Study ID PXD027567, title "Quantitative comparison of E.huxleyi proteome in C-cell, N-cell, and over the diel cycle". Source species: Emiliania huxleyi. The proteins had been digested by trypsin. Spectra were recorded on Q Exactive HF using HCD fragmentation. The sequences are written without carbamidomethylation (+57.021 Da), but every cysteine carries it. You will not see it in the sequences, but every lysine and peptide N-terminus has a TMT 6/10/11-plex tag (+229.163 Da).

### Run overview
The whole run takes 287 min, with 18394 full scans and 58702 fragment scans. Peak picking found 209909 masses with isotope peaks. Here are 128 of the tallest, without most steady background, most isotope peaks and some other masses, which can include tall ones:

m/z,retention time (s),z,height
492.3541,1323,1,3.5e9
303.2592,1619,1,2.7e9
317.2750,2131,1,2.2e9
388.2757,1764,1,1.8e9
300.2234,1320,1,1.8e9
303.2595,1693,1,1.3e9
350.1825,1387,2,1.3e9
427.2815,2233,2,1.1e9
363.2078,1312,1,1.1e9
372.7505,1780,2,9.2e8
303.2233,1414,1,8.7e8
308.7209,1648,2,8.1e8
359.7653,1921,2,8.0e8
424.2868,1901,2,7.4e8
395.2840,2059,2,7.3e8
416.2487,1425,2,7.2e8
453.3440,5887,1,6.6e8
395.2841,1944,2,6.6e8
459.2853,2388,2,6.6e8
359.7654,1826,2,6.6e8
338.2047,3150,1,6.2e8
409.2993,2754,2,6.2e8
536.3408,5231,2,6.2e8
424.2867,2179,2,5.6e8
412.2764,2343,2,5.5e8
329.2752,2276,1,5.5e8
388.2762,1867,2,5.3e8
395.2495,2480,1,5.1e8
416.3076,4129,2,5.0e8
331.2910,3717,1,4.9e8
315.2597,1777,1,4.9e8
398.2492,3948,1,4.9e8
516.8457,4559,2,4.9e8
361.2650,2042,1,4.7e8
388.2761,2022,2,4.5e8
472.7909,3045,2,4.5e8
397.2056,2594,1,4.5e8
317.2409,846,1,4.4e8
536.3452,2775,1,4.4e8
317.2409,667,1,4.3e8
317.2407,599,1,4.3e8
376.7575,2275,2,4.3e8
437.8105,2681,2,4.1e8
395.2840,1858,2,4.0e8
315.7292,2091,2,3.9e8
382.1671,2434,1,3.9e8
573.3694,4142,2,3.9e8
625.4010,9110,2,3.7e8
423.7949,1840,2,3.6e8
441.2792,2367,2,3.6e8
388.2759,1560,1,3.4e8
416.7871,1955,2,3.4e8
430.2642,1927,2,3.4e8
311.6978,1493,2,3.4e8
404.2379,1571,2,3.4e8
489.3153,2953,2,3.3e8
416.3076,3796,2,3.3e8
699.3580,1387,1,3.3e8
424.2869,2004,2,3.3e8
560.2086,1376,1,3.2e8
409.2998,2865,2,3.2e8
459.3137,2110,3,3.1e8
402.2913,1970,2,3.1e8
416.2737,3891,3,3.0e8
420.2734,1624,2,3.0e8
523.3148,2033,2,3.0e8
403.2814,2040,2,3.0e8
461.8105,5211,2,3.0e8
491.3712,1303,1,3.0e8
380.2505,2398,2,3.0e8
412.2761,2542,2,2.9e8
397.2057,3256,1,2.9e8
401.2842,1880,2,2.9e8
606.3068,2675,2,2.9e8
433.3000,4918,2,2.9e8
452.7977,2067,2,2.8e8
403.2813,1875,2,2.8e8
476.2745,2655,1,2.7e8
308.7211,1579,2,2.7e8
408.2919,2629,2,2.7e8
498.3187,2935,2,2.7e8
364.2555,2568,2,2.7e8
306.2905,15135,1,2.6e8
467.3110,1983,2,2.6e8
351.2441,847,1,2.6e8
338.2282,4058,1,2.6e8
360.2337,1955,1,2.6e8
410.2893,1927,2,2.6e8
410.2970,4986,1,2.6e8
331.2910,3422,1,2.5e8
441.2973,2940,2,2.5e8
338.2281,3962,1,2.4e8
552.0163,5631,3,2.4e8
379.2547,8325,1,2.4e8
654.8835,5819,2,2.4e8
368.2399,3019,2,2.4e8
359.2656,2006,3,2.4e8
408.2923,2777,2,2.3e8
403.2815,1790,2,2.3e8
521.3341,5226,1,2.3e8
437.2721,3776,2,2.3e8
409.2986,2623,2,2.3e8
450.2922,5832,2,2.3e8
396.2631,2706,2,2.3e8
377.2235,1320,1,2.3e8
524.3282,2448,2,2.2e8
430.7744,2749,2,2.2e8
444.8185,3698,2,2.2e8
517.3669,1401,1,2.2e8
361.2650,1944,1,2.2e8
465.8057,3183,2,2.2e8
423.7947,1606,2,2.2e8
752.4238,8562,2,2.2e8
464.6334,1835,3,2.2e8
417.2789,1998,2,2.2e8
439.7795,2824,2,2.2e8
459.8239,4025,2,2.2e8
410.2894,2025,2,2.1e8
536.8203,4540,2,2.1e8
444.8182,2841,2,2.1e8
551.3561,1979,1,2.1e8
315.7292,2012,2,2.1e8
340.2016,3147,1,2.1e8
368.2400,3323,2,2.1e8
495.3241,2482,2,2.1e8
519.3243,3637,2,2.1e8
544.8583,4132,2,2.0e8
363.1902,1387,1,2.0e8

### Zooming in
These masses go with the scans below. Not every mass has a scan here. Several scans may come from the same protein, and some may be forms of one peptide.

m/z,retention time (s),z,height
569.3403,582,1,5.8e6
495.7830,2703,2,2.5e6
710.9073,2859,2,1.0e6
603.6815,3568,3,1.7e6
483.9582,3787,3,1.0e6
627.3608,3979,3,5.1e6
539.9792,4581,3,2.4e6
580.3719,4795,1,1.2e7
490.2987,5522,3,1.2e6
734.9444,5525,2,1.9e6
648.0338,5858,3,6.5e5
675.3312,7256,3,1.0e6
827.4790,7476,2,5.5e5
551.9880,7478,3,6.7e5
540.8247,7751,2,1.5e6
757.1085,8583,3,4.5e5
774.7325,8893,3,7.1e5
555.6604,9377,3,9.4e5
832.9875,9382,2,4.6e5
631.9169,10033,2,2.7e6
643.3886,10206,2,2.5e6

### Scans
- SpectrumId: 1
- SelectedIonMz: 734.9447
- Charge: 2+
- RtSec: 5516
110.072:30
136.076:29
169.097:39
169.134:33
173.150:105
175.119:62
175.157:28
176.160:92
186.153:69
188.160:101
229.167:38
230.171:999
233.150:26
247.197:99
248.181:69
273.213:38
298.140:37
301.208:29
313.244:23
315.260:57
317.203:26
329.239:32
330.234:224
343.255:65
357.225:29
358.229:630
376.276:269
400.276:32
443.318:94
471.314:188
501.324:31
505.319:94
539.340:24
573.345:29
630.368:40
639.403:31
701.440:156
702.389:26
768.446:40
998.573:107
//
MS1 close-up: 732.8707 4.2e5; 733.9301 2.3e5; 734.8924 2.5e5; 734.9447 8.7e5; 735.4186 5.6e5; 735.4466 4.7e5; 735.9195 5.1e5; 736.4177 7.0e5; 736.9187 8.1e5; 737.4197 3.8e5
Matched peaks:
376.276 → y1 +K
505.319 → y2 +E
701.440 → y4 +PV
998.573 → y7 +PAE
358.229 → b1 +Q
471.314 → b2 +L
639.403 → b4 +PA
768.446 → b5 +E
330.234 → a1
443.318 → a2
169.097 → internal PA
298.140 → internal PAE
230.171 → whole tag
Best hit: QLPAEPVEK
Match confidence: 99%
Source protein: leucine--tRNA ligase (EHUX00137_LOCUS30317, A0A7S3T2F7)

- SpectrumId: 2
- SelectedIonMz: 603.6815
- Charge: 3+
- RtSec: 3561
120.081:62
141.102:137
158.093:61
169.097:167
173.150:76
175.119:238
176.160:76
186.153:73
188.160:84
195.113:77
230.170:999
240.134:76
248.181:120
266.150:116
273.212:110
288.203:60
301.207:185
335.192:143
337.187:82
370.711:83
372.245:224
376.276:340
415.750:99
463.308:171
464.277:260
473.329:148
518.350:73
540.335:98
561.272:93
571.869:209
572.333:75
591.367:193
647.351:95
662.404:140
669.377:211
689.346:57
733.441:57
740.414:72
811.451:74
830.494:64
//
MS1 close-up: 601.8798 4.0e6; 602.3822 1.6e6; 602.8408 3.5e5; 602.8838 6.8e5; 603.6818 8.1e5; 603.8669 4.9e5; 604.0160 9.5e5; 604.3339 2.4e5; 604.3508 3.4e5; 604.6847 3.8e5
Matched peaks:
376.276 → y1 +K
463.308 → y2 +S
591.367 → y4 +GA
662.404 → y5 +A
733.441 → y6 +A
830.494 → y7 +P
415.750 → y7++
464.277 → y8++ +P
301.207 → b1 +A
372.245 → b2 +A
540.335 → b4 +PA
669.377 → b5 +E
740.414 → b6 +A
811.451 → b7 +A
273.212 → a1
240.134 → internal APA
266.150 → internal APP
337.187 → internal AAPP
230.170 → whole tag
Best hit: AAPAEAAAPPAAGASK
Match confidence: 99%
Source protein: leucine--tRNA ligase (EHUX00137_LOCUS30317, A0A7S3T2F7)

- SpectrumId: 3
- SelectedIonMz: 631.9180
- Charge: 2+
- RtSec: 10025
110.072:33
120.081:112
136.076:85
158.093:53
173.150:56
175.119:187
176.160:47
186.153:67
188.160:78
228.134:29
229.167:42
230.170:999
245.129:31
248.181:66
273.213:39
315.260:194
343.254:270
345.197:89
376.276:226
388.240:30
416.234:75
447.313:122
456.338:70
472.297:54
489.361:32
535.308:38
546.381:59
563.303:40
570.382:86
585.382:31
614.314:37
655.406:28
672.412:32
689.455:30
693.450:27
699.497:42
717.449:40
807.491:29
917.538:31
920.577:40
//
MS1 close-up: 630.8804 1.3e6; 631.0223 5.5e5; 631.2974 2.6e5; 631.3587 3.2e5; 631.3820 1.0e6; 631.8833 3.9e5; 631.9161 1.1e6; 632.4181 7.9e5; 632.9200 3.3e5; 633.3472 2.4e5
Matched peaks:
376.276 → y1 +K
447.313 → y2 +A
546.381 → y3 +V
693.450 → y4 +F
807.491 → y5 +N
920.577 → y6 +I
343.254 → b1 +I
456.338 → b2 +I
570.382 → b3 +N
717.449 → b4 +F
315.260 → a1
689.455 → a4
120.081 → Imm-F
230.170 → whole tag
Best hit: IINFVAK
Match confidence: 99%
Source protein: leucine--tRNA ligase (EHUX00137_LOCUS30317, A0A7S3T2F7)

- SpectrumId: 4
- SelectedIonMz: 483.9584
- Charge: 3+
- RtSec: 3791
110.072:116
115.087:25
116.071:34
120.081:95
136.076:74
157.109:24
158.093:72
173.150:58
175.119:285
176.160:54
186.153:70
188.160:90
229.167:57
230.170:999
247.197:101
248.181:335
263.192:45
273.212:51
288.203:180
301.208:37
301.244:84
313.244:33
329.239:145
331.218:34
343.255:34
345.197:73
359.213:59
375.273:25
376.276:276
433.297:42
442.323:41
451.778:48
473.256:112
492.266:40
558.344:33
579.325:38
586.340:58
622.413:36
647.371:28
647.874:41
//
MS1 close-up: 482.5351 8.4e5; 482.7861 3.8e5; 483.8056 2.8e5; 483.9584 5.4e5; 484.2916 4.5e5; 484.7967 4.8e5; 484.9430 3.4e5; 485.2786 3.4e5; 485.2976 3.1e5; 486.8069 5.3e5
Matched peaks:
175.119 → y1 +R
359.213 → b1 +E
473.256 → b2 +N
586.340 → b3 +I
157.109 → y1-H2O
158.093 → y1-NH3
331.218 → a1
558.344 → a3
120.081 → Imm-F
230.170 → whole tag
Best hit: ENIANFKR
Match confidence: 95%
Source protein: leucine--tRNA ligase (EHUX00137_LOCUS30317, A0A7S3T2F7)

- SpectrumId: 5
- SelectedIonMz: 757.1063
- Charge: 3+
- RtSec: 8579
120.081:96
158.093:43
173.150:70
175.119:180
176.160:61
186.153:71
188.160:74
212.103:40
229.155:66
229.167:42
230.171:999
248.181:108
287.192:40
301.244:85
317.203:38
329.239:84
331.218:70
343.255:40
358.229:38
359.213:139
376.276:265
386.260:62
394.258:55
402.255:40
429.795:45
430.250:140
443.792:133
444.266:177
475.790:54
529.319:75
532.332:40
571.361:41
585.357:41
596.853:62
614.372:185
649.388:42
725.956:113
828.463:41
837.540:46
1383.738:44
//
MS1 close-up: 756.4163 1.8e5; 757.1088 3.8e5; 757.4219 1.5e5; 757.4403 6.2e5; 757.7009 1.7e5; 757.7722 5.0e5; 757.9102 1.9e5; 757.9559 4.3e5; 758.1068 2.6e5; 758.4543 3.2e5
Matched peaks:
175.119 → y1 +R
1383.738 → y12
359.213 → b1 +E
430.250 → b2 +A
529.319 → b3 +V
443.792 → b4++ +K
585.357 → b6++ +PW
649.388 → b7++ +Q
828.463 → b10++ +TEQ
158.093 → y1-NH3
331.218 → a1
402.255 → a2
230.171 → whole tag
Best hit: EAVKPWQTEQIAGVVR
Match confidence: 99%
Source protein: leucine--tRNA ligase (EHUX00137_LOCUS30317, A0A7S3T2F7)

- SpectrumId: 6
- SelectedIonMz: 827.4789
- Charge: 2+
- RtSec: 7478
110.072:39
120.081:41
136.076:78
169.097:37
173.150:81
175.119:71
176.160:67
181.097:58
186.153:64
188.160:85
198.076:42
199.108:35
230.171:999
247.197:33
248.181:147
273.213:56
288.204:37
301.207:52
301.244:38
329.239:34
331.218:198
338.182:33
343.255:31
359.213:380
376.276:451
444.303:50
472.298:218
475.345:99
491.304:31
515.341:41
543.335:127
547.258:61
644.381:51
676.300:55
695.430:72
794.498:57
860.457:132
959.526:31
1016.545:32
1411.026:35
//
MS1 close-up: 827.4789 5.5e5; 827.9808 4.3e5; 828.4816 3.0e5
Matched peaks:
376.276 → y1 +K
475.345 → y2 +V
695.430 → y4 +GY
794.498 → y5 +V
359.213 → b1 +E
472.298 → b2 +L
543.335 → b3 +A
644.381 → b4 +T
860.457 → b6 +TD
959.526 → b7 +V
1016.545 → b8 +G
331.218 → a1
444.303 → a2
515.341 → a3
136.076 → Imm-Y
230.171 → whole tag
Best hit: ELATTDVGYVK
Match confidence: 99%
Source protein: leucine--tRNA ligase (EHUX00137_LOCUS30317, A0A7S3T2F7)

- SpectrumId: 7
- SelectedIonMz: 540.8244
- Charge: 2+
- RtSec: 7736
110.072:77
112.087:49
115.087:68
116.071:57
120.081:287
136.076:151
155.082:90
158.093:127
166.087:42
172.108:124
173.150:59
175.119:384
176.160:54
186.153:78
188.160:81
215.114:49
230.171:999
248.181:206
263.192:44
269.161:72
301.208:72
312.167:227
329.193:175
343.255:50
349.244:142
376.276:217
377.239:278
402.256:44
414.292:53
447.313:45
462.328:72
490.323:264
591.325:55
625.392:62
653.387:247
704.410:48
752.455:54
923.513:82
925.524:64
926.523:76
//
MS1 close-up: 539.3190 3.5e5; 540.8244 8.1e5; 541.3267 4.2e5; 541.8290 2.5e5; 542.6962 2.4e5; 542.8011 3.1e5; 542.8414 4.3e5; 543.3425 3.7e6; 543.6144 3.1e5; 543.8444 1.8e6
Matched peaks:
175.119 → y1 +R
329.193 → y3 +PG
591.325 → y5 +YV
704.410 → y6 +I
377.239 → b1 +F
490.323 → b2 +I
653.387 → b3 +Y
752.455 → b4 +V
158.093 → y1-NH3
215.114 → y2-NH3
312.167 → y3-NH3
349.244 → a1
462.328 → a2
625.392 → a3
155.082 → internal PG
112.087 → Imm-R-NH3
120.081 → Imm-F
136.076 → Imm-Y
230.171 → whole tag
Best hit: FIYVPGR
Match confidence: 98%
Source protein: leucine--tRNA ligase (EHUX00137_LOCUS30317, A0A7S3T2F7)

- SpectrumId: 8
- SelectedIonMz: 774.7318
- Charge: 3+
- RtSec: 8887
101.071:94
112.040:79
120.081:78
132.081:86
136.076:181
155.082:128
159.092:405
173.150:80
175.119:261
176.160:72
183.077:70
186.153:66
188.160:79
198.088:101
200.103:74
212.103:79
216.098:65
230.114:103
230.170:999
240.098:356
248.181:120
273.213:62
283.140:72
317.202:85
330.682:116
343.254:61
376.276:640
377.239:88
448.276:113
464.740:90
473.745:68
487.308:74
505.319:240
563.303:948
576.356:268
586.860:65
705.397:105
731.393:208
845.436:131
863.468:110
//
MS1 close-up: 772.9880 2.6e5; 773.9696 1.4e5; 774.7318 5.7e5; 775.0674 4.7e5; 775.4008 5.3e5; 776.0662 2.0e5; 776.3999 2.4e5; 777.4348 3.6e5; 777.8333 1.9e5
Matched peaks:
376.276 → y1 +K
505.319 → y2 +E
576.356 → y3 +A
705.397 → y4 +E
863.468 → y6 +SA
377.239 → b1 +F
448.276 → b2 +A
563.303 → b3 +D
731.393 → b5 +PA
845.436 → b6 +N
487.308 → y2-H2O
198.088 → internal NT-H2O
200.103 → internal QA
212.103 → internal TQ-H2O
216.098 → internal NT
230.114 → internal TQ
283.140 → internal PAN
101.071 → Imm-Q
120.081 → Imm-F
159.092 → Imm-W
230.170 → whole tag
Best hit: FADPANTQQAWSAEAEK
Match confidence: 99%
Source protein: leucine--tRNA ligase (EHUX00137_LOCUS30317, A0A7S3T2F7)

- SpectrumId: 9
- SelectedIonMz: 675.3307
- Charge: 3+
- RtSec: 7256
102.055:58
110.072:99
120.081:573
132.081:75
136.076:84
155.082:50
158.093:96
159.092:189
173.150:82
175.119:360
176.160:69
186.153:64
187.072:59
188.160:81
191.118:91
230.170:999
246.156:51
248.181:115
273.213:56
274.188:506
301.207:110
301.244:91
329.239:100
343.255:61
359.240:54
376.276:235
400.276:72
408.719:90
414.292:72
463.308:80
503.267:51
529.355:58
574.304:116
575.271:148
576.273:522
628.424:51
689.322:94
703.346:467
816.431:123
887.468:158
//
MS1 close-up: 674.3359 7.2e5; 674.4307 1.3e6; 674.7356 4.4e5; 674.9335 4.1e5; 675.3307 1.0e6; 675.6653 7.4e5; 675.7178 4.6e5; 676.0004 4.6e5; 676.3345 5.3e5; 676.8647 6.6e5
Matched peaks:
175.119 → y1 +R
274.188 → y2 +V
689.322 → y7
503.267 → b3 +SEG
574.304 → b4 +A
703.346 → b5 +E
816.431 → b6 +I
887.468 → b7 +A
158.093 → y1-NH3
187.072 → internal EG
102.055 → Imm-E
120.081 → Imm-F
230.170 → whole tag
Best hit: SEGAEIAFATEGGGEDVR
Match confidence: 99%
Source protein: leucine--tRNA ligase (EHUX00137_LOCUS30317, A0A7S3T2F7)

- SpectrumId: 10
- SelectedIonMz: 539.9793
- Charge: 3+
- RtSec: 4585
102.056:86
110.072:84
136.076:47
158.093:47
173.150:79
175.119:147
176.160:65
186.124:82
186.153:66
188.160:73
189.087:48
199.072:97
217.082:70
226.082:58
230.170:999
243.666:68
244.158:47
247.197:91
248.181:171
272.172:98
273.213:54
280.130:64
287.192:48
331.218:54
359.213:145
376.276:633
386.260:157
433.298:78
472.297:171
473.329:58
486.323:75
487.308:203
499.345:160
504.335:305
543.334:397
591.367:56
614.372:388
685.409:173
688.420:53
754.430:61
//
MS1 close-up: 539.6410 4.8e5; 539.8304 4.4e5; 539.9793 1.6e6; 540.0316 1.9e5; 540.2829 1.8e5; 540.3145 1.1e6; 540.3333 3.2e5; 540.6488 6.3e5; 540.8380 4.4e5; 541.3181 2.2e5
Matched peaks:
376.276 → y1 +K
504.335 → y2 +Q
359.213 → b1 +E
472.297 → b2 +L
543.334 → b3 +A
614.372 → b4 +A
685.409 → b5 +A
486.323 → y2-H2O
487.308 → y2-NH3
244.158 → y2-NH3++
754.430 → b6-H2O
331.218 → a1
189.087 → internal SE-CO
199.072 → internal SE-H2O
217.082 → internal SE
102.056 → Imm-E
230.170 → whole tag
Best hit: ELAAASENVQK
Match confidence: 99%
Source protein: leucine--tRNA ligase (EHUX00137_LOCUS30317, A0A7S3T2F7)

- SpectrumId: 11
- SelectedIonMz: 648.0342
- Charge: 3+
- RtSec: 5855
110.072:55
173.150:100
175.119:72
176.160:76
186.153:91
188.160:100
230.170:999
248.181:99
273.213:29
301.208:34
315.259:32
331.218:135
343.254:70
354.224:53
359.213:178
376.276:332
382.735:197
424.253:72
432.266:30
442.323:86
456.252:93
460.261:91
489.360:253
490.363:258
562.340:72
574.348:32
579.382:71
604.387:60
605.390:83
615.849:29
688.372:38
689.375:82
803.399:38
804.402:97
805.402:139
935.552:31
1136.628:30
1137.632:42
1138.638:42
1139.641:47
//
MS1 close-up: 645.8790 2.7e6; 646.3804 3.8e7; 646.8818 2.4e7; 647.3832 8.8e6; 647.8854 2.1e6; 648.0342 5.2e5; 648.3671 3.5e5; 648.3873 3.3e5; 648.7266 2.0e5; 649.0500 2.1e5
Matched peaks:
376.276 → y1 +K
562.340 → y3 +GE
343.254 → b1 +L
442.323 → b2 +V
579.382 → b3 +H
354.224 → b4++ +Q
382.735 → b5++ +G
456.252 → b6++ +M(ox)
315.259 → a1
110.072 → Imm-H
230.170 → whole tag
Best hit: LVHQGM(ox)ILGADGEK
Match confidence: 99%
Source protein: leucine--tRNA ligase (EHUX00137_LOCUS30317, A0A7S3T2F7)

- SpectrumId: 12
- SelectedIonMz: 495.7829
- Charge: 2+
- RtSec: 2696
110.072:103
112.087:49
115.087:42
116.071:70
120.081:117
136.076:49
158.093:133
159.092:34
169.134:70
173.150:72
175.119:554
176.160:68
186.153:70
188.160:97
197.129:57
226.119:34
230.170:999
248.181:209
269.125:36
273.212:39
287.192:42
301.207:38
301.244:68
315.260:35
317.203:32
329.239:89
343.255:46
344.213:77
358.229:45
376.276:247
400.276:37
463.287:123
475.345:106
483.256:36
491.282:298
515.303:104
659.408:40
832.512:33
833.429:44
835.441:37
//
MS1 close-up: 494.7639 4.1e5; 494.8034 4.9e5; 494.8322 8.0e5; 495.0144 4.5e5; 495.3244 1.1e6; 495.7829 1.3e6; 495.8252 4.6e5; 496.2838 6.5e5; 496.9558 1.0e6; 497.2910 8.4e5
Matched peaks: no ion series assigned
Best hit: none found

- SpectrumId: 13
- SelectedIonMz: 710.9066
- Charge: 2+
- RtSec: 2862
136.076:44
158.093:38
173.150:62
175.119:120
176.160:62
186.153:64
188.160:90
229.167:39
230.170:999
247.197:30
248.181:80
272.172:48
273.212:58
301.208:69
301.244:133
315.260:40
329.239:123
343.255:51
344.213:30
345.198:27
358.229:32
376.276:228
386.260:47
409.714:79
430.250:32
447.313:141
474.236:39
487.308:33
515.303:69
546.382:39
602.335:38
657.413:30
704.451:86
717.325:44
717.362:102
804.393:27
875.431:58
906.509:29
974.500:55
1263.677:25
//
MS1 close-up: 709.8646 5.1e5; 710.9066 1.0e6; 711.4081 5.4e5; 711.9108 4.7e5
Matched peaks:
376.276 → y1 +K
447.313 → y2 +A
546.382 → y3 +V
704.451 → y5 +SA
906.509 → y7 +SD
329.239 → b1 +V
386.260 → b2 +G
515.303 → b3 +E
602.335 → b4 +S
717.362 → b5 +D
804.393 → b6 +S
875.431 → b7 +A
974.500 → b8 +V
344.213 → y5-NH3++
301.244 → a1
487.308 → a3
230.170 → whole tag
Best hit: VGESDSAVAK
Match confidence: 99%
Source protein: leucine--tRNA ligase (EHUX00137_LOCUS30317, A0A7S3T2F7)

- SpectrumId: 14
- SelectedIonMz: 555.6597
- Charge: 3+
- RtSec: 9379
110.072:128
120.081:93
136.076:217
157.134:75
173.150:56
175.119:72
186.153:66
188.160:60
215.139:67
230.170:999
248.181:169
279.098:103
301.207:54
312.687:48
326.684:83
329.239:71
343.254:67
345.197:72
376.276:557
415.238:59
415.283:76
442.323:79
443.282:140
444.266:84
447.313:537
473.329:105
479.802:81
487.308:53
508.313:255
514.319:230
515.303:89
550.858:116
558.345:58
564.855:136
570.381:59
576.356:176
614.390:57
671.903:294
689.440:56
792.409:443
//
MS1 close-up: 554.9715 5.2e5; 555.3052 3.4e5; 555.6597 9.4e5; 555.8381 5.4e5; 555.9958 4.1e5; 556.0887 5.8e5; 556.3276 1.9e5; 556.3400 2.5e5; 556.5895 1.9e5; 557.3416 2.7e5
Matched peaks:
376.276 → y1 +K
447.313 → y2 +A
576.356 → y3 +E
689.440 → y4 +I
443.282 → b3 +GGV
514.319 → b4 +A
792.409 → b6 +YD
558.345 → y3-H2O
415.283 → a3
136.076 → Imm-Y
230.170 → whole tag
Best hit: GGVAYDLAIEAK
Match confidence: 99%
Source protein: leucine--tRNA ligase (EHUX00137_LOCUS30317, A0A7S3T2F7)

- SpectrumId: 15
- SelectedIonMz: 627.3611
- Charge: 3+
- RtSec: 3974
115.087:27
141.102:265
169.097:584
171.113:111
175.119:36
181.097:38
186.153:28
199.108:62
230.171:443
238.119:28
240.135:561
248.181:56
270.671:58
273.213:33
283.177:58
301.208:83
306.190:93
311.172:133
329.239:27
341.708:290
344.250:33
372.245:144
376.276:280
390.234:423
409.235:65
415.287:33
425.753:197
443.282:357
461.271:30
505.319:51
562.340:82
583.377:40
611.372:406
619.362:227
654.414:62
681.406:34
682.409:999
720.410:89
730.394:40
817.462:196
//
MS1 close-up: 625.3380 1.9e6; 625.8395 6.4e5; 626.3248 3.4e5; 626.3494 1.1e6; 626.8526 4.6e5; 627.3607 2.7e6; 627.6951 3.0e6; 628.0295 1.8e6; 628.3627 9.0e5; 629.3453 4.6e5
Matched peaks:
376.276 → y1 +K
301.208 → b1 +A
372.245 → b2 +A
443.282 → b3 +A
611.372 → b5 +PA
273.213 → a1
344.250 → a2
415.287 → a3
583.377 → a5
240.135 → internal AAP
311.172 → internal AAPA
230.171 → whole tag
Best hit: AAAPAEAAAPPAAGASK
Match confidence: 30%
Competing matches: AAAPAAEAAPPAAGASK [10%]
Source protein: leucine--tRNA ligase (EHUX00137_LOCUS30317, A0A7S3T2F7), if the peptide is right

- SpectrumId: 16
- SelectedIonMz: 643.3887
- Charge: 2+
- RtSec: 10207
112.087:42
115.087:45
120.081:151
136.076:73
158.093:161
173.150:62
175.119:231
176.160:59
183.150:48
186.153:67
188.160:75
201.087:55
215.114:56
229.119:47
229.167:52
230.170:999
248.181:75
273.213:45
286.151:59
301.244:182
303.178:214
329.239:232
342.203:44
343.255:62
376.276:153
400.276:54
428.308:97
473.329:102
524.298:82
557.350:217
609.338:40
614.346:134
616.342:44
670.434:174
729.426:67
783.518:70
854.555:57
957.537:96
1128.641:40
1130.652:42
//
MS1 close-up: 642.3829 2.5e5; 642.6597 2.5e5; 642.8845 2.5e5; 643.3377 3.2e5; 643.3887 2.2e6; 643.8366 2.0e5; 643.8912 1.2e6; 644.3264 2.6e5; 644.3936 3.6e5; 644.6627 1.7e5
Matched peaks:
175.119 → y1 +R
303.178 → y3 +AG
616.342 → y6 +LAE
729.426 → y7 +L
957.537 → y9 +VE
329.239 → b1 +V
428.308 → b2 +V
557.350 → b3 +E
670.434 → b4 +L
783.518 → b5 +L
854.555 → b6 +A
158.093 → y1-NH3
215.114 → y2-NH3
286.151 → y3-NH3
301.244 → a1
201.087 → internal AE
229.119 → internal VE
342.203 → internal VEL
112.087 → Imm-R-NH3
230.170 → whole tag
Best hit: VVELLAEAGR
Match confidence: 99%
Source protein: leucine--tRNA ligase (EHUX00137_LOCUS30317, A0A7S3T2F7)

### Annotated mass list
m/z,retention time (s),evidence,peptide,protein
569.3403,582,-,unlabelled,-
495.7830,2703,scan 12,unlabelled,-
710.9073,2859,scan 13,VGESDSAVAK,leucine--tRNA ligase (A0A7S3T2F7)
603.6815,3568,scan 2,AAPAEAAAPPAAGASK,leucine--tRNA ligase (A0A7S3T2F7)
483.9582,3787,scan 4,ENIANFKR,leucine--tRNA ligase (A0A7S3T2F7)
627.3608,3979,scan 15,AAAPAEAAAPPAAGASK (only a guess),"leucine--tRNA ligase (A0A7S3T2F7), if the peptide is right"
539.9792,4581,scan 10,ELAAASENVQK,leucine--tRNA ligase (A0A7S3T2F7)
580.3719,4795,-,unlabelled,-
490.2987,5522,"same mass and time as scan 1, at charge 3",QLPAEPVEK,leucine--tRNA ligase (A0A7S3T2F7)
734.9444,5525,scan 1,QLPAEPVEK,leucine--tRNA ligase (A0A7S3T2F7)
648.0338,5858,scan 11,LVHQGM(ox)ILGADGEK,leucine--tRNA ligase (A0A7S3T2F7)
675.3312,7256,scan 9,SEGAEIAFATEGGGEDVR,leucine--tRNA ligase (A0A7S3T2F7)
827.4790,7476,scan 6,ELATTDVGYVK,leucine--tRNA ligase (A0A7S3T2F7)
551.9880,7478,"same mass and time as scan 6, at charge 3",ELATTDVGYVK,leucine--tRNA ligase (A0A7S3T2F7)
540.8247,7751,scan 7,FIYVPGR,leucine--tRNA ligase (A0A7S3T2F7)
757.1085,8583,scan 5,EAVKPWQTEQIAGVVR,leucine--tRNA ligase (A0A7S3T2F7)
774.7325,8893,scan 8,FADPANTQQAWSAEAEK,leucine--tRNA ligase (A0A7S3T2F7)
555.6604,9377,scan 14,GGVAYDLAIEAK,leucine--tRNA ligase (A0A7S3T2F7)
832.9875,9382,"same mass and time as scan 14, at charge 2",GGVAYDLAIEAK,leucine--tRNA ligase (A0A7S3T2F7)
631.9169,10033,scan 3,IINFVAK,leucine--tRNA ligase (A0A7S3T2F7)
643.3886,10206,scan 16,VVELLAEAGR,leucine--tRNA ligase (A0A7S3T2F7)

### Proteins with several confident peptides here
- Scans 1, 2, 3, 4, 5, 6, 7, 8, 9, 10, 11, 13, 14 and 16: 14 peptides of leucine--tRNA ligase (EHUX00137_LOCUS30317, A0A7S3T2F7). These scans cover residues 75-102, 193-200, 214-224, 316-333, 360-369, 487-496, 609-625, 669-682, 716-731, 792-800, 871-881 and 891-904 of its 904 residues. Scan 15 may belong here too.